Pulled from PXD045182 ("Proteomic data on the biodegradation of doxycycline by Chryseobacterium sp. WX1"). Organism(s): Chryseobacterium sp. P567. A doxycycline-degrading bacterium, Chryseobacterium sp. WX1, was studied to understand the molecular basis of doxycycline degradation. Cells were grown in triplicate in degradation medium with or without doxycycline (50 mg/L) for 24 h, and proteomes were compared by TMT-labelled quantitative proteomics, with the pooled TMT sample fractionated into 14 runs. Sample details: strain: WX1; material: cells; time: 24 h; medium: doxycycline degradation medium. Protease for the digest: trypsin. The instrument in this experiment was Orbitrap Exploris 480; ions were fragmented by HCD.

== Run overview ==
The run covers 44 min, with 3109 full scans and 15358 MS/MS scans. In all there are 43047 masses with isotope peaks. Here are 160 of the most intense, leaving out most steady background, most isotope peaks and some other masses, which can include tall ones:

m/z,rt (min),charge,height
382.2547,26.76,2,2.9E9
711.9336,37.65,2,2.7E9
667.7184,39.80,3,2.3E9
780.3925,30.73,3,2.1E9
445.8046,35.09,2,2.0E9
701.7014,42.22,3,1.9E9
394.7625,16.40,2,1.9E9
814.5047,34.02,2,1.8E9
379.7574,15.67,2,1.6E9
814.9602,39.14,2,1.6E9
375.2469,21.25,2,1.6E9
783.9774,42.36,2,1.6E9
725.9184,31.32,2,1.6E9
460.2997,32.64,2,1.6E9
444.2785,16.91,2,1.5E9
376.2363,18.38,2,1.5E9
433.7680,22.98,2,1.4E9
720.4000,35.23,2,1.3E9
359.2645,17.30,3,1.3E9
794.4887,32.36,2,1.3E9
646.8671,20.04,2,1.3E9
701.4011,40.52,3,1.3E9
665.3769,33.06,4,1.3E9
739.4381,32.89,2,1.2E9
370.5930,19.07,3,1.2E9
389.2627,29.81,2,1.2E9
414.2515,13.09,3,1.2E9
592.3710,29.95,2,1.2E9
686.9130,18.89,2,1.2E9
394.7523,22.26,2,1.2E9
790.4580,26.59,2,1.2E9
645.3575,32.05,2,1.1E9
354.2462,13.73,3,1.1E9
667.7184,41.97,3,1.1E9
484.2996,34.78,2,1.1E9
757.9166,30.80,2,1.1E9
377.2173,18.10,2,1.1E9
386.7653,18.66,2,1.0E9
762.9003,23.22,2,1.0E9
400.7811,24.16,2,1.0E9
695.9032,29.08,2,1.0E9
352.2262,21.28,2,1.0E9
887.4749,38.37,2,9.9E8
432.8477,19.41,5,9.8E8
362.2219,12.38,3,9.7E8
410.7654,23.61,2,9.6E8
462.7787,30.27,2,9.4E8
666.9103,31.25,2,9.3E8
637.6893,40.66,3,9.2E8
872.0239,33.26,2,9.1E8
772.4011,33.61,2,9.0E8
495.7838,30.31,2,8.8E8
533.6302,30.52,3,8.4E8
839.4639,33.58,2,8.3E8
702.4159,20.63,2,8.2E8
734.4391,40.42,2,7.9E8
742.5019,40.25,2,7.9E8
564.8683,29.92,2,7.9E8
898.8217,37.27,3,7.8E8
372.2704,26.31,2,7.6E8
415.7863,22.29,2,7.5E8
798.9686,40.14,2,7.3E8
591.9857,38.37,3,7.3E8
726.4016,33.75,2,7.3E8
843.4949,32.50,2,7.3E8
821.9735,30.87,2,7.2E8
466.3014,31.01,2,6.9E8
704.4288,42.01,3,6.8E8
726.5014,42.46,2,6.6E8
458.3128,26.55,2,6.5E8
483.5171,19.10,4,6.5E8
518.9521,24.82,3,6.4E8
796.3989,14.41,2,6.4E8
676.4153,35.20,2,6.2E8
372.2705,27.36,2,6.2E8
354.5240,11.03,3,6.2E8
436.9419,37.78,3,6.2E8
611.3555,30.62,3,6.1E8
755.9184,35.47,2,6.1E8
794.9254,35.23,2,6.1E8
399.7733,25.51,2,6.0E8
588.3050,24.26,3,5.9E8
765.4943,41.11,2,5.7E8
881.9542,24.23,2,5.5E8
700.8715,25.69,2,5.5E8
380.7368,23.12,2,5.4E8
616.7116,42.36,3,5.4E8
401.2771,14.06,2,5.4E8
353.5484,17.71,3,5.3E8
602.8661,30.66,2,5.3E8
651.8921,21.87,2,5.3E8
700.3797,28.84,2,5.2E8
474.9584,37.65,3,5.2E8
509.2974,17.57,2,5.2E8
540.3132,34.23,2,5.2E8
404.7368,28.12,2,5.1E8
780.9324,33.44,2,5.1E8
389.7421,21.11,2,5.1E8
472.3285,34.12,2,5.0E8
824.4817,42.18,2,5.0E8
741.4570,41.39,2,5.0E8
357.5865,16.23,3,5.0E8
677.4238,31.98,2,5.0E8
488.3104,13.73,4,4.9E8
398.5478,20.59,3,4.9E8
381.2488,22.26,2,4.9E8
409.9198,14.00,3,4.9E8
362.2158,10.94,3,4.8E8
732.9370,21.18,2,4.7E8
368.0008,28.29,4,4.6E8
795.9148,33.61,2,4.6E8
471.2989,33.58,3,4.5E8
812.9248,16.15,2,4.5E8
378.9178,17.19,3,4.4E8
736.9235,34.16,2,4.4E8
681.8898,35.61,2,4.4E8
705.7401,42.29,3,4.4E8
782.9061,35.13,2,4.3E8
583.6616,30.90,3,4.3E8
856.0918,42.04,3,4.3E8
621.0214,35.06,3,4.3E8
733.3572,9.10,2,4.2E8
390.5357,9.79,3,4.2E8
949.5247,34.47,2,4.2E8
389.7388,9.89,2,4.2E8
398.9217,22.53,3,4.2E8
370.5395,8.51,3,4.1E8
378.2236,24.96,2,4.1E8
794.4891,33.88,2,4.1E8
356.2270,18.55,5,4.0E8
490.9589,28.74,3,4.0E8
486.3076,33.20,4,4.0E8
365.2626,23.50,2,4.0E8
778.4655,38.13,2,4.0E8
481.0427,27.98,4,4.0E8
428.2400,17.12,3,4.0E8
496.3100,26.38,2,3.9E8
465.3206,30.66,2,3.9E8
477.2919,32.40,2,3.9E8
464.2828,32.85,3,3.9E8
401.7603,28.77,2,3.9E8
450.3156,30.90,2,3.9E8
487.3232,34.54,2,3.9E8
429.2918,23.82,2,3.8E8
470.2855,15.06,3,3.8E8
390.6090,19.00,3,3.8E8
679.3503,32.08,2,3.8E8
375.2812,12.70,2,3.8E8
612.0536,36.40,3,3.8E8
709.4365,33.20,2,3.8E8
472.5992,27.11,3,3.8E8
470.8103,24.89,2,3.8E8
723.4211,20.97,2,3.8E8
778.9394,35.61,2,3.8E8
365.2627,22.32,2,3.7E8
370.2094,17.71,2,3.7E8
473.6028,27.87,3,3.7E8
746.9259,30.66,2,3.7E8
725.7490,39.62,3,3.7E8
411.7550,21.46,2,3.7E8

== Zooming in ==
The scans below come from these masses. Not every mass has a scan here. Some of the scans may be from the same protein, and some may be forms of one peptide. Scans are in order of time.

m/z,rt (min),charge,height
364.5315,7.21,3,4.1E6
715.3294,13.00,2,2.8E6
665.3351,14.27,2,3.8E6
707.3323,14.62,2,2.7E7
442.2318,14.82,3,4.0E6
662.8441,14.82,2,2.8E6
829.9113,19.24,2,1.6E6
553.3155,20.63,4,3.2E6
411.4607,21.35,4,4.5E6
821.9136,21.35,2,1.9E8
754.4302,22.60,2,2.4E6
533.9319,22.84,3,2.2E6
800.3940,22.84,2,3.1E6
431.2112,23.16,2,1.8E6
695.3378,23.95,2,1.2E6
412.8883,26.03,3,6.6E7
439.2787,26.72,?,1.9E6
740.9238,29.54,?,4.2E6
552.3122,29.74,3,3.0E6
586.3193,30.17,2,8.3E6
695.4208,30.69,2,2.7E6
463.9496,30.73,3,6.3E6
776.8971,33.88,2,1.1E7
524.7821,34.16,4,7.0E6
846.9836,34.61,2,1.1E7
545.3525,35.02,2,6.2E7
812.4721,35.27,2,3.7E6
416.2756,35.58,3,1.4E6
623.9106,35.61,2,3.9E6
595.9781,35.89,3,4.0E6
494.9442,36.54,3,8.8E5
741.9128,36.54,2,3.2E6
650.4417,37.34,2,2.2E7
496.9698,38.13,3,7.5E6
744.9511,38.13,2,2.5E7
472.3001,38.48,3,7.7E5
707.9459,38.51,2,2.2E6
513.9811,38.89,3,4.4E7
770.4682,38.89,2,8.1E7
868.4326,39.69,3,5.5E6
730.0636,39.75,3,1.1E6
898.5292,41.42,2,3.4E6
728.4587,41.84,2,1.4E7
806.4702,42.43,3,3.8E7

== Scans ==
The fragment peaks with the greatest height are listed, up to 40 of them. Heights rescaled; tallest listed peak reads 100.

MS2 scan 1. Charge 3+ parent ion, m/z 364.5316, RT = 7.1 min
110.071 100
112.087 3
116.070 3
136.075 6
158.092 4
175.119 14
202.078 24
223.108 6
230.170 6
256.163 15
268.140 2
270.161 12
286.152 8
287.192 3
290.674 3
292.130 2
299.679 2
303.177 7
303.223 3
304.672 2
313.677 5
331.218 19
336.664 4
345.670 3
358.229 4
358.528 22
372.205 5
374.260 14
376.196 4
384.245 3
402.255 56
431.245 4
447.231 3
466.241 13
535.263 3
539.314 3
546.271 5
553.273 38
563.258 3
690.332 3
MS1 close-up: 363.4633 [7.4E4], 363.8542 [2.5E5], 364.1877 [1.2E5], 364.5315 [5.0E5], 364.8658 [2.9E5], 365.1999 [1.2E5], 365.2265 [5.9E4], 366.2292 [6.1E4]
Ranking: {"[+229.1629]-TAHSYQR": "confident, 99%"}
Peak assignments: 175.119 (y1) | 303.177 (y2) | 466.241 (y3) | 553.273 (y4) | 690.332 (y5) | 345.670 (y5 2+) | 331.218 (b1) | 402.255 (b2) | 539.314 (b3) | 270.161 (b3 2+) | 313.677 (b4 2+) | 158.092 (y1-NH3) | 286.152 (y2-NH3) | 535.263 (y4-H2O) | 336.664 (y5-H2O 2+) | 384.245 (b2-H2O) | 304.672 (b4-H2O 2+) | 303.223 (a1) | 374.260 (a2) | 358.528 (p-H2O 3+) | 292.130 (internal YQ) | 110.071 (H immonium) | 112.087 (R-NH3 immonium) | 136.075 (Y immonium) | 230.170 (intact tag)

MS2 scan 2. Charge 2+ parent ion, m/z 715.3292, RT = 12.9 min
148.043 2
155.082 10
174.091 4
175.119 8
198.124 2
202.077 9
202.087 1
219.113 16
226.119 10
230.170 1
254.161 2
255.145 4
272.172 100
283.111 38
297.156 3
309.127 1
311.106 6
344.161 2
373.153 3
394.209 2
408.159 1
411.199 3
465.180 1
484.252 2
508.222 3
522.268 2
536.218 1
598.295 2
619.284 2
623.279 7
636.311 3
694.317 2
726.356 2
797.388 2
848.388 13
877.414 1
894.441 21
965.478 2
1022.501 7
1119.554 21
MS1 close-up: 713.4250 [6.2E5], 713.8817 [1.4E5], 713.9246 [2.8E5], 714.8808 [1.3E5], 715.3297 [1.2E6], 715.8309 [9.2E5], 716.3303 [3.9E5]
Ranking: {"M[+15.9949]YPGAPAQNPDPR": "confident, 99%"}
Peak assignments: 175.119 (y1) | 272.172 (y2) | 484.252 (y4) | 598.295 (y5) | 726.356 (y6) | 797.388 (y7) | 894.441 (y8) | 965.478 (y9) | 1022.501 (y10) | 1119.554 (y11) | 311.106 (b2) | 408.159 (b3) | 465.180 (b4) | 536.218 (b5) | 254.161 (y2-H2O) | 255.145 (y2-NH3) | 877.414 (y8-NH3) | 344.161 (b3-CH4SO) | 283.111 (a2) | 508.222 (a5) | 155.082 (internal PG) | 226.119 (internal PGA) | 297.156 (internal PAQ) | 394.209 (internal PGAPA) | 411.199 (internal PAQN) | 522.268 (internal PGAPAQ) | 623.279 (internal PAQNPD)

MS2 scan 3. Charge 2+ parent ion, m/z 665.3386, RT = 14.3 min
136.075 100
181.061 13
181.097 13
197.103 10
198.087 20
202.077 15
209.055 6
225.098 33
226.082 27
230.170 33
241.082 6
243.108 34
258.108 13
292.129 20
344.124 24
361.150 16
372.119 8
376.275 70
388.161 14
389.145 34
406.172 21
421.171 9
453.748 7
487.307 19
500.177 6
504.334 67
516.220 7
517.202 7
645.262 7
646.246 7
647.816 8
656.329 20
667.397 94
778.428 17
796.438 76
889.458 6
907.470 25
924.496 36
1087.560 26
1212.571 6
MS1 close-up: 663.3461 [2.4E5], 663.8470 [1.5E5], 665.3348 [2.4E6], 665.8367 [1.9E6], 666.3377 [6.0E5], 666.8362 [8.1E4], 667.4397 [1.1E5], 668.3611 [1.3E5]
Ranking: {"QNYQEYQK[+229.1629]": "probable, 90%"}
Peak assignments: 376.275 (y1) | 504.334 (y2) | 667.397 (y3) | 796.438 (y4) | 924.496 (y5) | 1087.560 (y6) | 243.108 (b2) | 406.172 (b3) | 487.307 (y2-NH3) | 778.428 (y4-H2O) | 907.470 (y5-NH3) | 453.748 (y5-H2O 2+) | 225.098 (b2-H2O) | 226.082 (b2-NH3) | 388.161 (b3-H2O) | 389.145 (b3-NH3) | 516.220 (b4-H2O) | 517.202 (b4-NH3) | 645.262 (b5-H2O) | 646.246 (b5-NH3) | 656.329 (p-H2O 2+) | 258.108 (internal QE) | 292.129 (internal YQ) | 421.171 (internal YQE) | 136.075 (Y immonium) | 230.170 (intact tag)

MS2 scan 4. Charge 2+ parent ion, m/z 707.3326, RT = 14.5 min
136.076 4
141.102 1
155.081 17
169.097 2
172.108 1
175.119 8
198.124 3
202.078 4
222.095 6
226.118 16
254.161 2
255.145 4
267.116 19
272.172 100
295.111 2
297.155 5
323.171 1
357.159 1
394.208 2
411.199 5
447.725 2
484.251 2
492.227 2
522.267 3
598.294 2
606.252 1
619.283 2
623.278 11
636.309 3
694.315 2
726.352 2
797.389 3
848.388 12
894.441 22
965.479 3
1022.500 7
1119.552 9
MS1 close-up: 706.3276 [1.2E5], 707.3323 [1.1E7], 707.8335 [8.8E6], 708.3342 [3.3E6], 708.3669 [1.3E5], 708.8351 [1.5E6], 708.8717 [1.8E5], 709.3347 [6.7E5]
Compared with scan 2, the neutral mass is about 15.99 Da lighter. Recurring here: that scan's y4, y5, y6, y7, y8, y9, y10 and y11. Moved by the same mass: scan 2's b2 to 295.111.
Ranking: {"MYPGAPAQNPDPR": "confident, 99%"}
Peak assignments: 175.119 (y1) | 272.172 (y2) | 484.251 (y4) | 598.294 (y5) | 726.352 (y6) | 797.389 (y7) | 894.441 (y8) | 447.725 (y8 2+) | 965.479 (y9) | 1022.500 (y10) | 1119.552 (y11) | 295.111 (b2) | 254.161 (y2-H2O) | 255.145 (y2-NH3) | 267.116 (a2) | 141.102 (internal AP-CO) | 155.081 (internal PG) | 169.097 (internal AP) | 226.118 (internal PGA) | 297.155 (internal PAQ) | 323.171 (internal PGAP) | 394.208 (internal PGAPA) | 411.199 (internal PAQN) | 522.267 (internal PGAPAQ) | 623.278 (internal PAQNPD) | 136.076 (Y immonium)

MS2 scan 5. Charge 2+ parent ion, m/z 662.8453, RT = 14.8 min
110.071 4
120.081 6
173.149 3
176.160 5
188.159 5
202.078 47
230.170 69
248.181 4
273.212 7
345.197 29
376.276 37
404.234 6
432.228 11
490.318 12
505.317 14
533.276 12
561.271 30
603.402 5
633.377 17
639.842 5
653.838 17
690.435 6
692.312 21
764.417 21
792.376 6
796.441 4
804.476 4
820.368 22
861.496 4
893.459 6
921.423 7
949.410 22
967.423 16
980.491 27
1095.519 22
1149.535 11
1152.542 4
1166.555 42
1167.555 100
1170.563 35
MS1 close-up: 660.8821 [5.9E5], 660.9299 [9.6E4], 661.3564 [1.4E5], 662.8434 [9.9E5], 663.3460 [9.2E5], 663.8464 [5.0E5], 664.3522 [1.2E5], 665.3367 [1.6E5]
Ranking: {"[+229.1629]-DSEMQEK[+229.1629]": "confident, 99%"}
Peak assignments: 376.276 (y1) | 505.317 (y2) | 633.377 (y3) | 764.417 (y4) | 893.459 (y5) | 980.491 (y6) | 345.197 (b1) | 432.228 (b2) | 561.271 (b3) | 692.312 (b4) | 820.368 (b5) | 949.410 (b6) | 404.234 (a2) | 533.276 (a3) | 792.376 (a5) | 921.423 (a6) | 653.838 (p-H2O 2+) | 230.170 (intact tag)

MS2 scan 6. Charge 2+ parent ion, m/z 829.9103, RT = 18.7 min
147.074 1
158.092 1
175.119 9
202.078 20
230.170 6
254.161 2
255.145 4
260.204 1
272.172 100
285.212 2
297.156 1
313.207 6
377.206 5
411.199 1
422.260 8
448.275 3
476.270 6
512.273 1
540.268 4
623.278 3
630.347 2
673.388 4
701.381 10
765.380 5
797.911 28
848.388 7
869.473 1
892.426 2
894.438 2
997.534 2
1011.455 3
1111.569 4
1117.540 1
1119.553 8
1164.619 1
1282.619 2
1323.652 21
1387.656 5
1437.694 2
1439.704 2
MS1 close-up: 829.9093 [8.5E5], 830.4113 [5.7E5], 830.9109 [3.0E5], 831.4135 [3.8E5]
Compared with scan 2, this peptide measures about 229.16 Da heavier. Recurring here: scan 2's y1, y2, y8 and y11. Moved by the same mass: that scan's b2 to 540.268, b5 to 765.380.
Ranking: {"[+229.1629]-M[+15.9949]YPGAPAQNPDPR": "probable, 90%"}
Peak assignments: 175.119 (y1) | 272.172 (y2) | 894.438 (y8) | 1119.553 (y11) | 1282.619 (y12) | 377.206 (b1) | 540.268 (b2) | 765.380 (b5) | 1387.656 (b11) | 158.092 (y1-NH3) | 254.161 (y2-H2O) | 255.145 (y2-NH3) | 476.270 (b2-CH4SO) | 630.347 (b4-CH4SO) | 701.381 (b5-CH4SO) | 869.473 (b7-CH4SO) | 997.534 (b8-CH4SO) | 1111.569 (b9-CH4SO) | 1323.652 (b11-CH4SO) | 512.273 (a2) | 797.911 (p-CH4SO 2+) | 297.156 (internal PAQ) | 411.199 (internal PAQN) | 623.278 (internal PAQNPD) | 230.170 (intact tag)

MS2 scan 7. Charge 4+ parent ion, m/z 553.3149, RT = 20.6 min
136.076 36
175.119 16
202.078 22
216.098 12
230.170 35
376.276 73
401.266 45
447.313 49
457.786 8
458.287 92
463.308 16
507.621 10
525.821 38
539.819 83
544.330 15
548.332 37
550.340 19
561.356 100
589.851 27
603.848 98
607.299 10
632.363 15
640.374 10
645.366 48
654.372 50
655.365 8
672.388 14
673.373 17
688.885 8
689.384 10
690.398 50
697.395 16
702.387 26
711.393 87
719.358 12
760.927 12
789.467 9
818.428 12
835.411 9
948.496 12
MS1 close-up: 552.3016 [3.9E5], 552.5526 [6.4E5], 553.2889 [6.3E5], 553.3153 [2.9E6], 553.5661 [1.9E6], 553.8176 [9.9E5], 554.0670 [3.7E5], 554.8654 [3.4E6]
Ranking: {"[+229.1629]-K[+229.1629]VDNYQTNVENAK[+229.1629]": "confident, 99%"}
Peak assignments: 376.276 (y1) | 447.313 (y2) | 561.356 (y3) | 690.398 (y4) | 789.467 (y5) | 401.266 (b3 2+) | 458.287 (b4 2+) | 539.819 (b5 2+) | 603.848 (b6 2+) | 654.372 (b7 2+) | 711.393 (b8 2+) | 760.927 (b9 2+) | 544.330 (y3-NH3) | 672.388 (y4-H2O) | 673.373 (y4-NH3) | 645.366 (b7-H2O 2+) | 702.387 (b8-H2O 2+) | 216.098 (internal TN) | 136.076 (Y immonium) | 230.170 (intact tag)

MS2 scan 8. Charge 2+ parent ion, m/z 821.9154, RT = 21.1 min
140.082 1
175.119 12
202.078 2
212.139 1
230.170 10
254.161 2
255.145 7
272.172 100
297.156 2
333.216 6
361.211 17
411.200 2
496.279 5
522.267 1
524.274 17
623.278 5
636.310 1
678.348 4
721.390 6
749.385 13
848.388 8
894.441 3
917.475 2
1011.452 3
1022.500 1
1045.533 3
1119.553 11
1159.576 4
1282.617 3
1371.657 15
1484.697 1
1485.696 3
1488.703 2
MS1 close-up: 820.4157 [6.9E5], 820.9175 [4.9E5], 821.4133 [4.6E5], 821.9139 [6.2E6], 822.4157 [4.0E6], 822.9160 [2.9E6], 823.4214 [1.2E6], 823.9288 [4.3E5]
Relative to scan 4, this peptide measures about 229.17 Da heavier. Recurring here: scan 4's y1, y2, y8, y10 and y11. Moved by the same mass: scan 4's b2 to 524.274.
Ranking: {"[+229.1629]-MYPGAPAQNPDPR": "confident, 99%"}
Peak assignments: 175.119 (y1) | 272.172 (y2) | 894.441 (y8) | 1022.500 (y10) | 1119.553 (y11) | 1282.617 (y12) | 361.211 (b1) | 524.274 (b2) | 678.348 (b4) | 749.385 (b5) | 917.475 (b7) | 1045.533 (b8) | 1159.576 (b9) | 1371.657 (b11) | 254.161 (y2-H2O) | 255.145 (y2-NH3) | 333.216 (a1) | 496.279 (a2) | 721.390 (a5) | 297.156 (internal PAQ) | 411.200 (internal PAQN) | 522.267 (internal PGAPAQ) | 623.278 (internal PAQNPD) | 230.170 (intact tag)

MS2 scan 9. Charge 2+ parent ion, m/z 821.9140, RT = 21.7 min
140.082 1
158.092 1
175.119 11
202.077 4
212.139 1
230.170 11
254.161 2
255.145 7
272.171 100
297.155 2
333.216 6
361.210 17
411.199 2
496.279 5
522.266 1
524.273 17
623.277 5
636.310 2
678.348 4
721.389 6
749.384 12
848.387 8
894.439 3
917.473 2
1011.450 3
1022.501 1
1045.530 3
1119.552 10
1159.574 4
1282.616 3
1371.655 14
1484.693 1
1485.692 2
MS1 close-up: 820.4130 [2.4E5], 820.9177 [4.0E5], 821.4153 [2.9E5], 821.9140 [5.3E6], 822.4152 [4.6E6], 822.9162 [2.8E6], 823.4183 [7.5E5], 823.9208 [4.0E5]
The same precursor as scan 8. Shared peaks include scan 8's b9, b11, y1, y2, y8, y10, y11 and y12.
Ranking: {"[+229.1629]-MYPGAPAQNPDPR": "confident, 99%"}
Peak assignments: 175.119 (y1) | 272.171 (y2) | 894.439 (y8) | 1022.501 (y10) | 1119.552 (y11) | 1282.616 (y12) | 361.210 (b1) | 524.273 (b2) | 678.348 (b4) | 749.384 (b5) | 917.473 (b7) | 1045.530 (b8) | 1159.574 (b9) | 1371.655 (b11) | 158.092 (y1-NH3) | 254.161 (y2-H2O) | 255.145 (y2-NH3) | 333.216 (a1) | 496.279 (a2) | 721.389 (a5) | 297.155 (internal PAQ) | 411.199 (internal PAQN) | 522.266 (internal PGAPAQ) | 623.277 (internal PAQNPD) | 230.170 (intact tag)

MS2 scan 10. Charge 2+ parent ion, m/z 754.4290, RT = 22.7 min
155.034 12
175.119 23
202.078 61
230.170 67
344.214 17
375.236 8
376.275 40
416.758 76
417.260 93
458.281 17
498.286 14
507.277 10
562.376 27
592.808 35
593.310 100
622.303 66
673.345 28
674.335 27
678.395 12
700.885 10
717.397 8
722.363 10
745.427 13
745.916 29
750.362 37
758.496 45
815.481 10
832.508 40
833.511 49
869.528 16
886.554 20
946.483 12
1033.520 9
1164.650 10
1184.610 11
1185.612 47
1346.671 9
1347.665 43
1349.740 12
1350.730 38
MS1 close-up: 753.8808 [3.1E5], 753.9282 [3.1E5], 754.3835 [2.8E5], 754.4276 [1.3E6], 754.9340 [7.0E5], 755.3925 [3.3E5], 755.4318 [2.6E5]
Ranking: {"[+229.1629]-NYDQPVSVK[+229.1629]": "confident, 99%"}
Peak assignments: 376.275 (y1) | 562.376 (y3) | 758.496 (y5) | 886.554 (y6) | 1164.650 (y8) | 344.214 (b1) | 507.277 (b2) | 622.303 (b3) | 750.362 (b4) | 946.483 (b6) | 1033.520 (b7) | 869.528 (y6-NH3) | 722.363 (a4) | 745.427 (p-H2O 2+) | 745.916 (p-NH3 2+) | 230.170 (intact tag)

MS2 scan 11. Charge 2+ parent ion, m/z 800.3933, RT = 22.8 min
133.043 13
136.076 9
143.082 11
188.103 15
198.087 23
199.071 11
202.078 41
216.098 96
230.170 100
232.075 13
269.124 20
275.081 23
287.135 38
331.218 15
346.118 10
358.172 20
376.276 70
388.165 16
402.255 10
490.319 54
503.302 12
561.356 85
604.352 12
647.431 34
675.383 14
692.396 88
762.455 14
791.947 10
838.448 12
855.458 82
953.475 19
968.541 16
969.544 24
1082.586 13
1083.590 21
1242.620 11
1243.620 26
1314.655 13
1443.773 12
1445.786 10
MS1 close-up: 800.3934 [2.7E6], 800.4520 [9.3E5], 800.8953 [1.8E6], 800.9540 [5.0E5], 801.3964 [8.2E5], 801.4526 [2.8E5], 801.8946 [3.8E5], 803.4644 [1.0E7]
Ranking: {"NTAAC[+57.0215]NLYMANK[+229.1629]": "confident, 99%"}
Peak assignments: 376.276 (y1) | 490.319 (y2) | 561.356 (y3) | 692.396 (y4) | 855.458 (y5) | 968.541 (y6) | 1082.586 (y7) | 1242.620 (y8) | 216.098 (b2) | 287.135 (b3) | 358.172 (b4) | 198.087 (b2-H2O) | 199.071 (b2-NH3) | 269.124 (b3-H2O) | 188.103 (a2) | 143.082 (internal AA) | 232.075 (internal AC[+57.0215]) | 275.081 (internal C[+57.0215]N) | 346.118 (internal AC[+57.0215]N) | 388.165 (internal C[+57.0215]NL) | 133.043 (C(cam) immonium) | 136.076 (Y immonium) | 230.170 (intact tag)

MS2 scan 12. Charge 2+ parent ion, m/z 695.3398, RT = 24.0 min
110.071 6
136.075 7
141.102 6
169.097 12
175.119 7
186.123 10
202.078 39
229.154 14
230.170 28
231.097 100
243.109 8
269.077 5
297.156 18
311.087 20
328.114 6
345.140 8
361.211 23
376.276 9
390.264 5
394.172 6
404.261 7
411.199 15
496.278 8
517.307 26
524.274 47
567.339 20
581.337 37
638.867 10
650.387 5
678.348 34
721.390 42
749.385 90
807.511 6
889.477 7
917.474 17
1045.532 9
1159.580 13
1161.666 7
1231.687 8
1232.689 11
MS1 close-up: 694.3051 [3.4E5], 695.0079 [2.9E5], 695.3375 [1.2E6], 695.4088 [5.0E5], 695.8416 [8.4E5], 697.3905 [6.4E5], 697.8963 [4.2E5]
Relative to scan 9, this peptide measures about 253.15 Da lighter. Recurring here: that scan's b1, b2, b4, b5, b7, b8 and b9.
Ranking: {"[+229.1629]-MYPGAPAQNPD": "confident, 99%"}
Peak assignments: 231.097 (y2) | 345.140 (y3) | 361.211 (b1) | 524.274 (b2) | 678.348 (b4) | 749.385 (b5) | 917.474 (b7) | 1045.532 (b8) | 1159.580 (b9) | 328.114 (y3-NH3) | 496.278 (a2) | 721.390 (a5) | 889.477 (a7) | 141.102 (internal AP-CO) | 169.097 (internal AP) | 243.109 (internal QN) | 297.156 (internal PAQ) | 411.199 (internal PAQN) | 136.075 (Y immonium) | 230.170 (intact tag)

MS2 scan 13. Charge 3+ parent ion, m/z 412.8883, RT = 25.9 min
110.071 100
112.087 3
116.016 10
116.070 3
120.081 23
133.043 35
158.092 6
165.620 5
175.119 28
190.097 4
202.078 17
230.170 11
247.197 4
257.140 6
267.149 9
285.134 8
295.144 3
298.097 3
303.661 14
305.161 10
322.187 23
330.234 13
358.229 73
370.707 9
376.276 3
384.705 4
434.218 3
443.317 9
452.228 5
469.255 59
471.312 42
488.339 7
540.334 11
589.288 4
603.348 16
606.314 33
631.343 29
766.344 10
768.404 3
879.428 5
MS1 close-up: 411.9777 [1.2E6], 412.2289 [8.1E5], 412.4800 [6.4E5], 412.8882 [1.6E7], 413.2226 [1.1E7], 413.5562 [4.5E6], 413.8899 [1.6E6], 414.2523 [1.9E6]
Ranking: {"[+229.1629]-QLC[+57.0215]HFFR": "confident, 99%"}
Peak assignments: 175.119 (y1) | 322.187 (y2) | 469.255 (y3) | 606.314 (y4) | 303.661 (y4 2+) | 766.344 (y5) | 879.428 (y6) | 358.229 (b1) | 471.312 (b2) | 631.343 (b3) | 768.404 (b4) | 384.705 (b4 2+) | 158.092 (y1-NH3) | 305.161 (y2-NH3) | 452.228 (y3-NH3) | 589.288 (y4-NH3) | 295.144 (y4-NH3 2+) | 330.234 (a1) | 443.317 (a2) | 603.348 (a3) | 257.140 (internal HF-CO) | 285.134 (internal HF) | 298.097 (internal C[+57.0215]H) | 110.071 (H immonium) | 112.087 (R-NH3 immonium) | 120.081 (F immonium) | 133.043 (C(cam) immonium) | 230.170 (intact tag)

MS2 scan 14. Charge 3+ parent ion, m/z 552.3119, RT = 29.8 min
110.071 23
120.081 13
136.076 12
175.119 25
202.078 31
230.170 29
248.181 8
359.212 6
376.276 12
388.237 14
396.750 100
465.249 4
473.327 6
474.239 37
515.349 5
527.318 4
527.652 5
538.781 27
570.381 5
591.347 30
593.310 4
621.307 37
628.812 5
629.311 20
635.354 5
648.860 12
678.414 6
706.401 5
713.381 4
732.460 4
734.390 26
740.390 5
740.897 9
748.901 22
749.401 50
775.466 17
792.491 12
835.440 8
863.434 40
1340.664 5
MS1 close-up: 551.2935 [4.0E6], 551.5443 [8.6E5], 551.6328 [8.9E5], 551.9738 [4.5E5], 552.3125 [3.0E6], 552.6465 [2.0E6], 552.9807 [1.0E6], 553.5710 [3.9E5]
Ranking: {"[+229.1629]-EDFLEPYK[+229.1629]R": "confident, 99%"}
Peak assignments: 175.119 (y1) | 792.491 (y4) | 396.750 (y4 2+) | 591.347 (y7 2+) | 648.860 (y8 2+) | 359.212 (b1) | 474.239 (b2) | 621.307 (b3) | 734.390 (b4) | 863.434 (b5) | 515.349 (y2-NH3) | 678.414 (y3-NH3) | 775.466 (y4-NH3) | 388.237 (y4-NH3 2+) | 593.310 (a3) | 706.401 (a4) | 835.440 (a5) | 120.081 (F immonium) | 136.076 (Y immonium) | 230.170 (intact tag)

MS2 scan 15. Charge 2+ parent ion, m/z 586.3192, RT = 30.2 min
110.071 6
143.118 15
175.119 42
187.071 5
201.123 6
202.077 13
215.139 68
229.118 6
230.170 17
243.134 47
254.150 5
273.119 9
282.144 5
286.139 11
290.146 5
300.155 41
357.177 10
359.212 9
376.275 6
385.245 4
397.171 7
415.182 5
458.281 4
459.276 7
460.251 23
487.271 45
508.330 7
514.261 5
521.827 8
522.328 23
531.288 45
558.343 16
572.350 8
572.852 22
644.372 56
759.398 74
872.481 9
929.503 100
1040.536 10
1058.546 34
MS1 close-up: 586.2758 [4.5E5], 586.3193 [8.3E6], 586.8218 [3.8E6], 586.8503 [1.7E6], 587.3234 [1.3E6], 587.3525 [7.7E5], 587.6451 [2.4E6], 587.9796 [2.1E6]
Ranking: {"IEGIDIAGIDR": "confident, 99%"}
Peak assignments: 175.119 (y1) | 290.146 (y2) | 460.251 (y4) | 531.288 (y5) | 644.372 (y6) | 759.398 (y7) | 872.481 (y8) | 929.503 (y9) | 1058.546 (y10) | 243.134 (b2) | 300.155 (b3) | 273.119 (y2-NH3) | 514.261 (y5-NH3) | 1040.536 (y10-H2O) | 282.144 (b3-H2O) | 215.139 (a2) | 187.071 (internal EG) | 201.123 (internal ID-CO) | 229.118 (internal ID) | 286.139 (internal GID) | 357.177 (internal DIAG) | 415.182 (internal EGID)

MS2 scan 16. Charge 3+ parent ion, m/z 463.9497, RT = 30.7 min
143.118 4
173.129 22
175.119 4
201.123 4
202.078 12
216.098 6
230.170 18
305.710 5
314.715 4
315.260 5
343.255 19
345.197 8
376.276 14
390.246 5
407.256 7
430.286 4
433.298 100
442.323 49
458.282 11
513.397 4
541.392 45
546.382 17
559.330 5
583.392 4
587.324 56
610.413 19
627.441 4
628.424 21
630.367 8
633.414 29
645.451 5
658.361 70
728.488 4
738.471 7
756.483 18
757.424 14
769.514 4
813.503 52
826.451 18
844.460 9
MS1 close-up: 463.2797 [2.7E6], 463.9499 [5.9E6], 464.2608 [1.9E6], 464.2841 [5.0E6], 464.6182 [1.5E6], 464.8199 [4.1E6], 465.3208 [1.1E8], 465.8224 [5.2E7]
Ranking: {"[+229.1629]-DIEAVSLGK[+229.1629]": "confident, 99%"}
Peak assignments: 376.276 (y1) | 433.298 (y2) | 546.382 (y3) | 633.414 (y4) | 345.197 (b1) | 458.282 (b2) | 587.324 (b3) | 658.361 (b4) | 757.424 (b5) | 844.460 (b6) | 826.451 (b6-H2O) | 430.286 (a2) | 559.330 (a3) | 630.367 (a4) | 173.129 (internal SL-CO) | 201.123 (internal SL) | 230.170 (intact tag)

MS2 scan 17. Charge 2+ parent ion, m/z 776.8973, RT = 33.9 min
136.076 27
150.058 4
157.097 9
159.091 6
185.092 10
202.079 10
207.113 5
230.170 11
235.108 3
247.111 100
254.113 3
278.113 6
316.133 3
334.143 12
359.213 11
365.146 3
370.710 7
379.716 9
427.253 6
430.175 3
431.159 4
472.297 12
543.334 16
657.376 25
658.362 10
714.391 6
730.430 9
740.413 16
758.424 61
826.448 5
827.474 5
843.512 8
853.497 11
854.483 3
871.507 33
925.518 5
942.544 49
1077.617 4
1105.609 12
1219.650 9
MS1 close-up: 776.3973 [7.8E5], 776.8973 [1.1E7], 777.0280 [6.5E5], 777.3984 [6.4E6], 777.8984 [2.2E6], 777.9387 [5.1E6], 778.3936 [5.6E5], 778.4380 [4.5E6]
Ranking: {"[+229.1629]-ELANTIAYNSPM": "confident, 99%"}
Peak assignments: 150.058 (y1) | 247.111 (y2) | 334.143 (y3) | 359.213 (b1) | 472.297 (b2) | 543.334 (b3) | 657.376 (b4) | 758.424 (b5) | 871.507 (b6) | 942.544 (b7) | 1105.609 (b8) | 1219.650 (b9) | 316.133 (y3-H2O) | 430.175 (y4-H2O) | 431.159 (y4-NH3) | 740.413 (b5-H2O) | 853.497 (b6-H2O) | 854.483 (b6-NH3) | 925.518 (b7-NH3) | 730.430 (a5) | 843.512 (a6) | 1077.617 (a8) | 157.097 (internal SP-CO) | 185.092 (internal SP) | 207.113 (internal AY-CO) | 235.108 (internal AY) | 278.113 (internal YN) | 365.146 (internal YNS) | 136.076 (Y immonium) | 230.170 (intact tag)

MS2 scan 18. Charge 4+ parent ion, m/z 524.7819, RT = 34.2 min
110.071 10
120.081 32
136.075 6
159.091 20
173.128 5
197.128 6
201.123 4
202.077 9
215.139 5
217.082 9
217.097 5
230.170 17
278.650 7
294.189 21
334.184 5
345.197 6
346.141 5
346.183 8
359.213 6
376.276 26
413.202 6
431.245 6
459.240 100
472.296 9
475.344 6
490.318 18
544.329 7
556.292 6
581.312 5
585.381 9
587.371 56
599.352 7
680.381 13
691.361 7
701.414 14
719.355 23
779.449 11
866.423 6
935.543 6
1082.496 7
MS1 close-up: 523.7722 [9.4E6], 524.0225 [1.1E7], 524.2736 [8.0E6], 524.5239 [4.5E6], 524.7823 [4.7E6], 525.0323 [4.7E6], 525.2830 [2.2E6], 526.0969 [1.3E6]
Ranking: {"[+229.1629]-DNPYFSEITVNPNK[+229.1629]": "confident, 99%"}
Peak assignments: 376.276 (y1) | 490.318 (y2) | 587.371 (y3) | 294.189 (y3 2+) | 701.414 (y4) | 345.197 (b1) | 459.240 (b2) | 556.292 (b3) | 719.355 (b4) | 866.423 (b5) | 1082.496 (b7) | 680.381 (y10-H2O 2+) | 431.245 (a2) | 691.361 (a4) | 173.128 (internal TV-CO) | 197.128 (internal IT-H2O) | 201.123 (internal TV) | 215.139 (internal IT) | 217.082 (internal SE) | 120.081 (F immonium) | 136.075 (Y immonium) | 230.170 (intact tag)

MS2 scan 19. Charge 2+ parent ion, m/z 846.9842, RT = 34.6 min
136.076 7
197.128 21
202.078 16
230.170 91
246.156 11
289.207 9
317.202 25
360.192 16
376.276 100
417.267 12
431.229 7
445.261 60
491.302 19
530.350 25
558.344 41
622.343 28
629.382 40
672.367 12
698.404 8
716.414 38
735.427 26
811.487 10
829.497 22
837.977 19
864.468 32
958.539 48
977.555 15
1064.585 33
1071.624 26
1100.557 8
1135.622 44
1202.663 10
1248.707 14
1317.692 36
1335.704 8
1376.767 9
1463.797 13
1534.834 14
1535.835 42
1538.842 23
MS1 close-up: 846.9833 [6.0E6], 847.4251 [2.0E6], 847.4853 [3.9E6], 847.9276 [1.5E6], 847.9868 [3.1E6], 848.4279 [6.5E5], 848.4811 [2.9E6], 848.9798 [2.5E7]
Ranking: {"[+229.1629]-SQIASIEIMDK[+229.1629]": "confident, 99%"}
Peak assignments: 376.276 (y1) | 491.302 (y2) | 622.343 (y3) | 735.427 (y4) | 864.468 (y5) | 977.555 (y6) | 1064.585 (y7) | 1135.622 (y8) | 1248.707 (y9) | 1376.767 (y10) | 317.202 (b1) | 445.261 (b2) | 558.344 (b3) | 629.382 (b4) | 716.414 (b5) | 829.497 (b6) | 958.539 (b7) | 1071.624 (b8) | 1202.663 (b9) | 1317.692 (b10) | 698.404 (b5-H2O) | 811.487 (b6-H2O) | 289.207 (a1) | 417.267 (a2) | 530.350 (a3) | 837.977 (p-H2O 2+) | 230.170 (intact tag)

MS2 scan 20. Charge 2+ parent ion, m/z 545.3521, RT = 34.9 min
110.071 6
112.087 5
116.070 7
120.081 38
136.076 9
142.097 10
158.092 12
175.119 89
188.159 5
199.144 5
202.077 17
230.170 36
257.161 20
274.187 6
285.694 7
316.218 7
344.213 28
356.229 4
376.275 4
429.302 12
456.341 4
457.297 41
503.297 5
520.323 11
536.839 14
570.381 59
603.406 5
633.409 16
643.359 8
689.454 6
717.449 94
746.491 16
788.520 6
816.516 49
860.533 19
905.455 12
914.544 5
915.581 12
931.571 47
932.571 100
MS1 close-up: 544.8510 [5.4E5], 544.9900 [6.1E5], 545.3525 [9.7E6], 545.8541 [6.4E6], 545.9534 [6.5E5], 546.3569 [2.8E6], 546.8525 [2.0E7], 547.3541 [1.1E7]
Ranking: {"[+229.1629]-NIIFVVR": "confident, 99%"}
Peak assignments: 175.119 (y1) | 274.187 (y2) | 520.323 (y4) | 633.409 (y5) | 746.491 (y6) | 344.213 (b1) | 457.297 (b2) | 570.381 (b3) | 717.449 (b4) | 816.516 (b5) | 915.581 (b6) | 158.092 (y1-NH3) | 257.161 (y2-NH3) | 356.229 (y3-NH3) | 503.297 (y4-NH3) | 316.218 (a1) | 429.302 (a2) | 689.454 (a4) | 788.520 (a5) | 536.839 (p-NH3 2+) | 199.144 (internal VV) | 112.087 (R-NH3 immonium) | 120.081 (F immonium) | 230.170 (intact tag)

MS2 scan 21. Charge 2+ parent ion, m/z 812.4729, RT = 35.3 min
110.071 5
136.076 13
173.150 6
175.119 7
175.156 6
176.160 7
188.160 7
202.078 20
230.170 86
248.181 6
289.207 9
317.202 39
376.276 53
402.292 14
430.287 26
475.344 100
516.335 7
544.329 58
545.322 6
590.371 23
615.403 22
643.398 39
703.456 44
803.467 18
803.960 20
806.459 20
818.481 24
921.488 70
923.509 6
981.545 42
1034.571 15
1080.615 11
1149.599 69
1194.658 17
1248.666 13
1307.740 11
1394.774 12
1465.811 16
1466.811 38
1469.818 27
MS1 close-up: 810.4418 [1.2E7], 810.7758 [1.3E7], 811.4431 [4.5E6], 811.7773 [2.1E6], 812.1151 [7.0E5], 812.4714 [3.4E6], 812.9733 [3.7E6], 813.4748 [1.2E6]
Ranking: {"[+229.1629]-SLNVYDIDVK[+229.1629]": "confident, 99%"}
Peak assignments: 376.276 (y1) | 475.344 (y2) | 590.371 (y3) | 703.456 (y4) | 818.481 (y5) | 981.545 (y6) | 1080.615 (y7) | 1194.658 (y8) | 1307.740 (y9) | 317.202 (b1) | 430.287 (b2) | 544.329 (b3) | 643.398 (b4) | 806.459 (b5) | 921.488 (b6) | 1034.571 (b7) | 1149.599 (b8) | 1248.666 (b9) | 289.207 (a1) | 402.292 (a2) | 516.335 (a3) | 615.403 (a4) | 803.467 (p-H2O 2+) | 803.960 (p-NH3 2+) | 136.076 (Y immonium) | 230.170 (intact tag)

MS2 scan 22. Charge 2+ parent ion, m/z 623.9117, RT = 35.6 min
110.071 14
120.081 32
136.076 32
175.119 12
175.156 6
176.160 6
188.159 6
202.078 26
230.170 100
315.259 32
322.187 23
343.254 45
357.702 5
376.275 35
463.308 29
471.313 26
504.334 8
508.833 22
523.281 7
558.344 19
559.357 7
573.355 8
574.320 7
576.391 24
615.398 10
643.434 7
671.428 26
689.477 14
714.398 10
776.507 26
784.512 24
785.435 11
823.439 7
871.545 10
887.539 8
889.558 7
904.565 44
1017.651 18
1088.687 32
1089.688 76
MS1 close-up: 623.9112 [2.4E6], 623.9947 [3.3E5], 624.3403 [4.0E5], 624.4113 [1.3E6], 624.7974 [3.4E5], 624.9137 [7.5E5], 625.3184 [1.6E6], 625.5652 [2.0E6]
Ranking: {"[+229.1629]-IQSLLSK[+229.1629]": "probable, 95%"}
Peak assignments: 376.275 (y1) | 463.308 (y2) | 576.391 (y3) | 689.477 (y4) | 776.507 (y5) | 904.565 (y6) | 343.254 (b1) | 471.313 (b2) | 558.344 (b3) | 671.428 (b4) | 784.512 (b5) | 871.545 (b6) | 887.539 (y6-NH3) | 315.259 (a1) | 643.434 (a4) | 615.398 (p-NH3 2+) | 230.170 (intact tag)

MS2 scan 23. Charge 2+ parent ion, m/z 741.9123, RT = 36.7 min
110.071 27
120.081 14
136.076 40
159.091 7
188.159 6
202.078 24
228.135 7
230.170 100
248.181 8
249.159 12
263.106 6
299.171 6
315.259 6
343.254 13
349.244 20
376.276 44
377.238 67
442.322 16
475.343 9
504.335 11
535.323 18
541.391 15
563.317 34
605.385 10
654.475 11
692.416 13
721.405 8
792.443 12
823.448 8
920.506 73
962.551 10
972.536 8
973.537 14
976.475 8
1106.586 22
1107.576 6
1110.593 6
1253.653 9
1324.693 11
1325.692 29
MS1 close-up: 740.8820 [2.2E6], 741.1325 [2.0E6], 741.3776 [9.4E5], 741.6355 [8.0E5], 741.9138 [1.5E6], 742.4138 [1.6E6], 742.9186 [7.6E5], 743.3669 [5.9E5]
Ranking: {"[+229.1629]-FWPMSTQK[+229.1629]": "confident, 99%"}
Peak assignments: 376.276 (y1) | 504.335 (y2) | 605.385 (y3) | 692.416 (y4) | 823.448 (y5) | 920.506 (y6) | 1106.586 (y7) | 377.238 (b1) | 563.317 (b2) | 349.244 (a1) | 535.323 (a2) | 120.081 (F immonium) | 159.091 (W immonium) | 230.170 (intact tag)

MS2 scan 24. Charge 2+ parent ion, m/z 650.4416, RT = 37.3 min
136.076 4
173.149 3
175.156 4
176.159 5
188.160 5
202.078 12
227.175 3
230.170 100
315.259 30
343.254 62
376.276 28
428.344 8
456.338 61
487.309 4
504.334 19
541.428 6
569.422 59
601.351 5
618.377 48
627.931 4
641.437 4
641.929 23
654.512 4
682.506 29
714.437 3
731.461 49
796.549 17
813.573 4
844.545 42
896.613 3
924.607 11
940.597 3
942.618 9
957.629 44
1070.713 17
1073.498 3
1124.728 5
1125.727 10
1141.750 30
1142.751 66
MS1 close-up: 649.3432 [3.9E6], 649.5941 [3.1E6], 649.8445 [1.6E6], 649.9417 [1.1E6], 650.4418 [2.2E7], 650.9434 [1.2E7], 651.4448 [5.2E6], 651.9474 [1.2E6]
Ranking: {"[+229.1629]-LLLLNQK[+229.1629]": "confident, 99%"}
Peak assignments: 376.276 (y1) | 504.334 (y2) | 618.377 (y3) | 731.461 (y4) | 844.545 (y5) | 957.629 (y6) | 343.254 (b1) | 456.338 (b2) | 569.422 (b3) | 682.506 (b4) | 796.549 (b5) | 924.607 (b6) | 487.309 (y2-NH3) | 601.351 (y3-NH3) | 714.437 (y4-NH3) | 940.597 (y6-NH3) | 315.259 (a1) | 428.344 (a2) | 541.428 (a3) | 654.512 (a4) | 896.613 (a6) | 641.437 (p-H2O 2+) | 641.929 (p-NH3 2+) | 227.175 (internal LL) | 230.170 (intact tag)

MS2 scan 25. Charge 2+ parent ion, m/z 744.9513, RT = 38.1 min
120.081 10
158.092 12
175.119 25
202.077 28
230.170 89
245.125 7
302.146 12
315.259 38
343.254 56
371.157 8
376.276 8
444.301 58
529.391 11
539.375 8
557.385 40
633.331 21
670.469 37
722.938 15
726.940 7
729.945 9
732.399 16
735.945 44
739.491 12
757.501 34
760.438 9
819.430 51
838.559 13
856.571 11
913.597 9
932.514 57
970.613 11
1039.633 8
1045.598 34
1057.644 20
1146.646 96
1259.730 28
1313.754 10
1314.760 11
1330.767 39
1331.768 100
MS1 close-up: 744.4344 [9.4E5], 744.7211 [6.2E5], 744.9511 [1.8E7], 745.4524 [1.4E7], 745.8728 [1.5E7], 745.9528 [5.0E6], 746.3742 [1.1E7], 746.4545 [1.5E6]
Ranking: {"[+229.1629]-LTILSVGGSLGSR": "confident, 99%"}
Peak assignments: 175.119 (y1) | 633.331 (y7) | 732.399 (y8) | 819.430 (y9) | 932.514 (y10) | 1045.598 (y11) | 1146.646 (y12) | 343.254 (b1) | 444.301 (b2) | 557.385 (b3) | 670.469 (b4) | 757.501 (b5) | 856.571 (b6) | 913.597 (b7) | 970.613 (b8) | 1057.644 (b9) | 158.092 (y1-NH3) | 245.125 (y2-NH3) | 302.146 (y3-NH3) | 539.375 (b3-H2O) | 739.491 (b5-H2O) | 838.559 (b6-H2O) | 1039.633 (b9-H2O) | 315.259 (a1) | 529.391 (a3) | 735.945 (p-H2O 2+) | 230.170 (intact tag)

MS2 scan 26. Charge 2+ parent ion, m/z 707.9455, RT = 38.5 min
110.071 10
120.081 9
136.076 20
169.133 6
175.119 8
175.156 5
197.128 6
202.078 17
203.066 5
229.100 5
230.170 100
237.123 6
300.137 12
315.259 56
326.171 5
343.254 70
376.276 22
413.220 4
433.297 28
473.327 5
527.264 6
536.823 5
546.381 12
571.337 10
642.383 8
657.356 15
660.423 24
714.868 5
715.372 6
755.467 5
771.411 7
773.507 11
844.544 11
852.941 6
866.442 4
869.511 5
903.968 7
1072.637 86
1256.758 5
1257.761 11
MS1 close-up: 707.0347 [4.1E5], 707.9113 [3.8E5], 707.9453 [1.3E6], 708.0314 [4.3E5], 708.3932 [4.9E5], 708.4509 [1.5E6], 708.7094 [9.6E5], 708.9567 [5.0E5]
Ranking: {"[+229.1629]-IPMAINIGK[+229.1629]": "confident, 99%"}
Peak assignments: 376.276 (y1) | 433.297 (y2) | 546.381 (y3) | 660.423 (y4) | 773.507 (y5) | 844.544 (y6) | 1072.637 (y8) | 536.823 (y8 2+) | 343.254 (b1) | 642.383 (b4) | 755.467 (b5) | 869.511 (b6) | 315.259 (a1) | 229.100 (internal PM) | 300.137 (internal PMA) | 413.220 (internal PMAI) | 527.264 (internal PMAIN) | 230.170 (intact tag)

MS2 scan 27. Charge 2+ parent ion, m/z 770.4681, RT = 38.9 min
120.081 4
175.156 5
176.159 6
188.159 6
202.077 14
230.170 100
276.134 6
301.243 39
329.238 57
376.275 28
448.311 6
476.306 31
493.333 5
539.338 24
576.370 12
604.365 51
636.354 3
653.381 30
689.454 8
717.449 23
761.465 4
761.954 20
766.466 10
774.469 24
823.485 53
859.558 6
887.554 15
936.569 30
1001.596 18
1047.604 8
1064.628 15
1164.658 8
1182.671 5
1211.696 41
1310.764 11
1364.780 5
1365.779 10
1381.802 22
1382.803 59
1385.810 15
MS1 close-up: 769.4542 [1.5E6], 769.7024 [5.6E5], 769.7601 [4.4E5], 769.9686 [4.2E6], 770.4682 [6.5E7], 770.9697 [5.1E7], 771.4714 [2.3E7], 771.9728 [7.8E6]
Ranking: {"[+229.1629]-VFQLGLNYK[+229.1629]": "confident, 99%"}
Peak assignments: 376.275 (y1) | 539.338 (y2) | 653.381 (y3) | 766.466 (y4) | 823.485 (y5) | 936.569 (y6) | 1064.628 (y7) | 1211.696 (y8) | 329.238 (b1) | 476.306 (b2) | 604.365 (b3) | 717.449 (b4) | 774.469 (b5) | 887.554 (b6) | 1001.596 (b7) | 1164.658 (b8) | 636.354 (y3-NH3) | 1047.604 (y7-NH3) | 301.243 (a1) | 448.311 (a2) | 576.370 (a3) | 689.454 (a4) | 859.558 (a6) | 761.465 (p-H2O 2+) | 761.954 (p-NH3 2+) | 276.134 (internal FQ) | 120.081 (F immonium) | 230.170 (intact tag)

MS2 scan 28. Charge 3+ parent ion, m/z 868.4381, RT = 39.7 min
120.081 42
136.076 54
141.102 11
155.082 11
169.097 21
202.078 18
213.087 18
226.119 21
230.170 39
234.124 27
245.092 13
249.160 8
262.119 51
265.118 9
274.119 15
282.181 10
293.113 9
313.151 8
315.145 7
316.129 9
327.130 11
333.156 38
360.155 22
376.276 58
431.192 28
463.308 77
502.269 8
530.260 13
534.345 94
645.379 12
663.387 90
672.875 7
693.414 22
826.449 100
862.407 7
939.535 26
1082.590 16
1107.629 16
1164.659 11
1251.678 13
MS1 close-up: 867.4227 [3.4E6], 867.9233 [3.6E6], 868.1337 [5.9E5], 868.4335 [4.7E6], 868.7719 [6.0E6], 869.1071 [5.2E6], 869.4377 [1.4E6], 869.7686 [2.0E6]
Ranking: {"NFAPDFAVGTGGFASGPALYEASK[+229.1629]": "confident, 99%"}
Peak assignments: 376.276 (y1) | 463.308 (y2) | 534.345 (y3) | 663.387 (y4) | 826.449 (y5) | 939.535 (y6) | 1107.629 (y8) | 1251.678 (y10) | 262.119 (b2) | 333.156 (b3) | 862.407 (b8) | 645.379 (y4-H2O) | 245.092 (b2-NH3) | 315.145 (b3-H2O) | 316.129 (b3-NH3) | 234.124 (a2) | 141.102 (internal AP-CO) | 155.082 (internal GP) | 169.097 (internal AP) | 213.087 (internal PD) | 226.119 (internal GPA) | 265.118 (internal YE-CO) | 282.181 (internal PAL) | 293.113 (internal YE) | 313.151 (internal ASGP) | 360.155 (internal PDF) | 431.192 (internal FAPD) | 530.260 (internal PDFAV) | 120.081 (F immonium) | 136.076 (Y immonium) | 230.170 (intact tag)

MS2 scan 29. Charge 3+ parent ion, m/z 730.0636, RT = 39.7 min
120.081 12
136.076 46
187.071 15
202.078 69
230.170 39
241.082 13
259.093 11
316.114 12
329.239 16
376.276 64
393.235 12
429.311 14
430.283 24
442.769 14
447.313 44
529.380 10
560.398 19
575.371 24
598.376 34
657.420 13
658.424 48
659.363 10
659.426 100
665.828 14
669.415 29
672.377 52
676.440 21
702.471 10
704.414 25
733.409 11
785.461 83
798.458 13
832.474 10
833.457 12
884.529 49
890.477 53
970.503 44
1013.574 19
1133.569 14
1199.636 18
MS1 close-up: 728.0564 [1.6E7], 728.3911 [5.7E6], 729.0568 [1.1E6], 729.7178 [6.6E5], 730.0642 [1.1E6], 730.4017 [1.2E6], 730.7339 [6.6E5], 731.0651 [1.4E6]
Ranking: {"[+229.1629]-EIAELVEQ[+0.9840]GVGEEQAK[+229.1629]": "probable, 95%"}
Peak assignments: 376.276 (y1) | 447.313 (y2) | 575.371 (y3) | 704.414 (y4) | 833.457 (y5) | 890.477 (y6) | 672.377 (b4) | 785.461 (b5) | 884.529 (b6) | 1013.574 (b7) | 1199.636 (b9) | 430.283 (y2-NH3) | 187.071 (internal Q[+0.9840]G) | 241.082 (internal EQ[+0.9840]-H2O) | 259.093 (internal EQ[+0.9840]) | 316.114 (internal EQ[+0.9840]G) | 230.170 (intact tag)

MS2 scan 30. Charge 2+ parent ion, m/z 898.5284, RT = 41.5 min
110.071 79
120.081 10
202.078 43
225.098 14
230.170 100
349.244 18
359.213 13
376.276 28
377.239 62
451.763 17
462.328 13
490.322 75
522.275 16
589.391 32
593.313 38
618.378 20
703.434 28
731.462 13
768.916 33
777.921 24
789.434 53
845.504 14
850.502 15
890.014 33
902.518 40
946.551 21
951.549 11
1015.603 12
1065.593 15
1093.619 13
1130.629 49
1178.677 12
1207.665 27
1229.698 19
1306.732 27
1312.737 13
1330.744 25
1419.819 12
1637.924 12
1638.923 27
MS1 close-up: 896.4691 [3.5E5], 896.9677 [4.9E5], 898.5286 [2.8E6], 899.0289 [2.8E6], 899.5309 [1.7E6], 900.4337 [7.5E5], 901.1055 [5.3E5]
Ranking: {"[+229.1629]-FIVNFTNLQNK[+229.1629]": "confident, 99%"}
Peak assignments: 376.276 (y1) | 618.378 (y3) | 731.462 (y4) | 845.504 (y5) | 946.551 (y6) | 1093.619 (y7) | 1207.665 (y8) | 1419.819 (y10) | 377.239 (b1) | 490.322 (b2) | 589.391 (b3) | 703.434 (b4) | 850.502 (b5) | 951.549 (b6) | 1065.593 (b7) | 1178.677 (b8) | 1306.732 (b9) | 349.244 (a1) | 462.328 (a2) | 890.014 (p-NH3 2+) | 120.081 (F immonium) | 230.170 (intact tag)

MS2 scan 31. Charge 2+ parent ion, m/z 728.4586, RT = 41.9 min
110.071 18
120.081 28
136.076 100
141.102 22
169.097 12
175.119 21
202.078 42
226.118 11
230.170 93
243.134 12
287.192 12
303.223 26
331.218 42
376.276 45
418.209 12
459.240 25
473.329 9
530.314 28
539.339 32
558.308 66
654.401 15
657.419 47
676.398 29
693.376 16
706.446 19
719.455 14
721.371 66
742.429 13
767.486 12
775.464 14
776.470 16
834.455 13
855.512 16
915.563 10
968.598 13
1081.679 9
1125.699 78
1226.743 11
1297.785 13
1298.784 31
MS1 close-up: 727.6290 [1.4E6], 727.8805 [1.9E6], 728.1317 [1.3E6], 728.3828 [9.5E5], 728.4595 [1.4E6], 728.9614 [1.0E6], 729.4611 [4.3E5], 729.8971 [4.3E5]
Ranking: {"[+229.1629]-TPLNSILLLSR": "confident, 99%"}
Peak assignments: 175.119 (y1) | 915.563 (y8) | 1125.699 (y10) | 331.218 (b1) | 742.429 (b5) | 855.512 (b6) | 968.598 (b7) | 1081.679 (b8) | 303.223 (a1) | 719.455 (p-H2O 2+) | 230.170 (intact tag)

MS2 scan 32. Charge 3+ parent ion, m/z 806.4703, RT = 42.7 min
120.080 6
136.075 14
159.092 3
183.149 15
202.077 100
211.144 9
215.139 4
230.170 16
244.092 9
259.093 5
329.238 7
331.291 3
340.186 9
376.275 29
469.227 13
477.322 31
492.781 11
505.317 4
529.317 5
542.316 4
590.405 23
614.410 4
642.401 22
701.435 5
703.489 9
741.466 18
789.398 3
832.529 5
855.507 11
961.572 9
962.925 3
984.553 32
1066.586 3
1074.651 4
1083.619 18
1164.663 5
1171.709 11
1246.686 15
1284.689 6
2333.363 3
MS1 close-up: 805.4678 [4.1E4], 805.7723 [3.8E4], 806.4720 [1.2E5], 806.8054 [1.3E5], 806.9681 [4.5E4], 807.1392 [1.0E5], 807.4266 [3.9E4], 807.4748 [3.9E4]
Ranking: {"[+229.1629]-EIGLVNEVYPIEELLTK[+229.1629]": "confident, 99%"}
Peak assignments: 376.275 (y1) | 477.322 (y2) | 590.405 (y3) | 703.489 (y4) | 832.529 (y5) | 961.572 (y6) | 1074.651 (y7) | 1171.709 (y8) | 529.317 (b3) | 642.401 (b4) | 741.466 (b5) | 855.507 (b6) | 984.553 (b7) | 1083.619 (b8) | 1246.686 (b9) | 1066.586 (b8-NH3) | 614.410 (a4) | 183.149 (internal PI-CO) | 211.144 (internal PI) | 215.139 (internal LT) | 244.092 (internal NE) | 259.093 (internal EE) | 340.186 (internal PIE) | 469.227 (internal PIEE) | 136.075 (Y immonium) | 230.170 (intact tag)

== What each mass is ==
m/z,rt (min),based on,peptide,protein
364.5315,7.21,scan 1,[+229.1629]-TAHSYQR,histidine kinase (A0AAD1DUP2)
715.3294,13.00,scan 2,M[+15.9949]YPGAPAQNPDPR,DUF3341 domain-containing protein (A0A0N0ZV45)
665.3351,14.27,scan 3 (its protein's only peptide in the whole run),QNYQEYQK[+229.1629],Dienelactone hydrolase family protein (A0AAD0YSG1) (rests on one peptide)
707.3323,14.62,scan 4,MYPGAPAQNPDPR,DUF3341 domain-containing protein (A0A0N0ZV45)
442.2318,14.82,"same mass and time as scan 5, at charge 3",[+229.1629]-DSEMQEK[+229.1629],a variant or close relative of murG
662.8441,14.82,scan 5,[+229.1629]-DSEMQEK[+229.1629],a variant or close relative of murG
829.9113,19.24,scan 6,[+229.1629]-M[+15.9949]YPGAPAQNPDPR,DUF3341 domain-containing protein (A0A0N0ZV45)
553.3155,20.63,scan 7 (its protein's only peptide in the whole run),[+229.1629]-K[+229.1629]VDNYQTNVENAK[+229.1629],Uncharacterized protein (A0A411DK37) (rests on one peptide)
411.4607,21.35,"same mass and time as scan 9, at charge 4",[+229.1629]-MYPGAPAQNPDPR,DUF3341 domain-containing protein (A0A0N0ZV45)
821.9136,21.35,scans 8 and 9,[+229.1629]-MYPGAPAQNPDPR,DUF3341 domain-containing protein (A0A0N0ZV45)
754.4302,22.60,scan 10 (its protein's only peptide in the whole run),[+229.1629]-NYDQPVSVK[+229.1629],AraC family transcriptional regulator (A0A411DKV9) (rests on one peptide)
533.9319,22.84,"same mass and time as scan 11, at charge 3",NTAAC[+57.0215]NLYMANK[+229.1629],mannose-1-phosphate guanylyltransferase (A0A0N0ZV64)
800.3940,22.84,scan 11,NTAAC[+57.0215]NLYMANK[+229.1629],mannose-1-phosphate guanylyltransferase (A0A0N0ZV64)
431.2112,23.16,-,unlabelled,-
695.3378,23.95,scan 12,[+229.1629]-MYPGAPAQNPD,DUF3341 domain-containing protein (A0A0N0ZV45)
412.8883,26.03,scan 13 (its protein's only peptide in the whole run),[+229.1629]-QLC[+57.0215]HFFR,Catalase (A0A411DP06) (rests on one peptide)
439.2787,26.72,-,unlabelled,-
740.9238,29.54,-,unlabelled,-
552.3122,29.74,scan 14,[+229.1629]-EDFLEPYK[+229.1629]R,histidine kinase (A0AAD1DUP2)
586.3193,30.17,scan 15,IEGIDIAGIDR,murG
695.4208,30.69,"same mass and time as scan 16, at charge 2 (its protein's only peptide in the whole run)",[+229.1629]-DIEAVSLGK[+229.1629],tsaB (rests on one peptide)
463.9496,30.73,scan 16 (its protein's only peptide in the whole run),[+229.1629]-DIEAVSLGK[+229.1629],tsaB (rests on one peptide)
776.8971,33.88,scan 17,[+229.1629]-ELANTIAYNSPM,Enoyl-CoA hydratase (A0A411DNW8)
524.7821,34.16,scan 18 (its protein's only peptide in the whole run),[+229.1629]-DNPYFSEITVNPNK[+229.1629],FAD-binding oxidoreductase (A0A411DPW9) (rests on one peptide)
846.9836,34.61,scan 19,[+229.1629]-SQIASIEIMDK[+229.1629],Translocation/assembly module TamB (A0A411DQ54)
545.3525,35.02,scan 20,[+229.1629]-NIIFVVR,gldH
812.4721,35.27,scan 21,[+229.1629]-SLNVYDIDVK[+229.1629],Translocation/assembly module TamB (A0A411DQ54)
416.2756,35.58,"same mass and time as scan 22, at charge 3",[+229.1629]-IQSLLSK[+229.1629],a variant or close relative of argS
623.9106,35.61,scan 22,[+229.1629]-IQSLLSK[+229.1629],a variant or close relative of argS
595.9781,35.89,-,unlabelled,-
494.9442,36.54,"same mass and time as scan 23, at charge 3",[+229.1629]-FWPMSTQK[+229.1629],mannose-1-phosphate guanylyltransferase (A0A0N0ZV64)
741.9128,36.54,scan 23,[+229.1629]-FWPMSTQK[+229.1629],mannose-1-phosphate guanylyltransferase (A0A0N0ZV64)
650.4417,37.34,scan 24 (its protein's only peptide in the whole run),[+229.1629]-LLLLNQK[+229.1629],XRE family transcriptional regulator (A0A411DK35) (rests on one peptide)
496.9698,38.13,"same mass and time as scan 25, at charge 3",[+229.1629]-LTILSVGGSLGSR,murG
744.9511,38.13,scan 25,[+229.1629]-LTILSVGGSLGSR,murG
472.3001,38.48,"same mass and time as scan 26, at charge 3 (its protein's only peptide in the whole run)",[+229.1629]-IPMAINIGK[+229.1629],P-type Zn(2+) transporter (A0A0N0ZTF3) (rests on one peptide)
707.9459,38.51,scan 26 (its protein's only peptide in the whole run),[+229.1629]-IPMAINIGK[+229.1629],P-type Zn(2+) transporter (A0A0N0ZTF3) (rests on one peptide)
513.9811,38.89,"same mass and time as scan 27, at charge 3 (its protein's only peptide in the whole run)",[+229.1629]-VFQLGLNYK[+229.1629],PorT family protein (A0A411DMS7) (rests on one peptide)
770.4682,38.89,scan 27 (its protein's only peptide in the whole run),[+229.1629]-VFQLGLNYK[+229.1629],PorT family protein (A0A411DMS7) (rests on one peptide)
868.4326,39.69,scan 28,NFAPDFAVGTGGFASGPALYEASK[+229.1629],murG
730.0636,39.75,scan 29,[+229.1629]-EIAELVEQ[+0.9840]GVGEEQAK[+229.1629],argS
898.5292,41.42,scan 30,[+229.1629]-FIVNFTNLQNK[+229.1629],gldH
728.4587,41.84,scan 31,[+229.1629]-TPLNSILLLSR,histidine kinase (A0AAD1DUP2)
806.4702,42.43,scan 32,[+229.1629]-EIGLVNEVYPIEELLTK[+229.1629],Enoyl-CoA hydratase (A0A411DNW8)

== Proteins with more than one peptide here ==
- Scans 1, 14 and 31: 3 peptides of histidine kinase (EG352_05675, A0AAD1DUP2, Chryseobacterium indologenes). These scans cover residues 74-82, 539-549 and 1038-1044 of its 1202 residues.
- Scans 2, 4, 6, 8, 9 and 12: 2 peptides of DUF3341 domain-containing protein (AOB46_08635, A0A0N0ZV45, Chryseobacterium indologenes). These scans cover residues 126-138 of its 173 residues.
- Scans 5, 15, 25 and 28: 4 peptides of UDP-N-acetylglucosamine--N-acetylmuramyl-(pentapeptide) pyrophosphoryl-undecaprenol N-acetylglucosamine transferase (murG, A0AAD0YXQ0, Chryseobacterium indologenes) or of its close relatives.
- Scans 11 and 23: 2 peptides of mannose-1-phosphate guanylyltransferase (AOB46_14525, A0A0N0ZV64, Chryseobacterium indologenes). These scans cover residues 9-16 and 80-91 of its 350 residues.
- Scans 17 and 32: 2 peptides of Enoyl-CoA hydratase (EU348_13070, A0A411DNW8, Chryseobacterium indologenes). These scans cover residues 176-192 and 195-206 of its 255 residues.
- Scans 19 and 21: 2 peptides of Translocation/assembly module TamB (EU348_15215, A0A411DQ54, Chryseobacterium indologenes). These scans cover residues 535-545 and 1014-1023 of its 1596 residues.
- Scans 20 and 30: 2 peptides of Gliding motility lipoprotein GldH (gldH, A0A1Z3W6K5, Chryseobacterium indologenes). These scans cover residues 54-60 and 72-82 of its 155 residues.
- Scans 22 and 29: 2 peptides of Arginine--tRNA ligase (argS, A0A411DKF6, Chryseobacterium indologenes) or of its close relatives.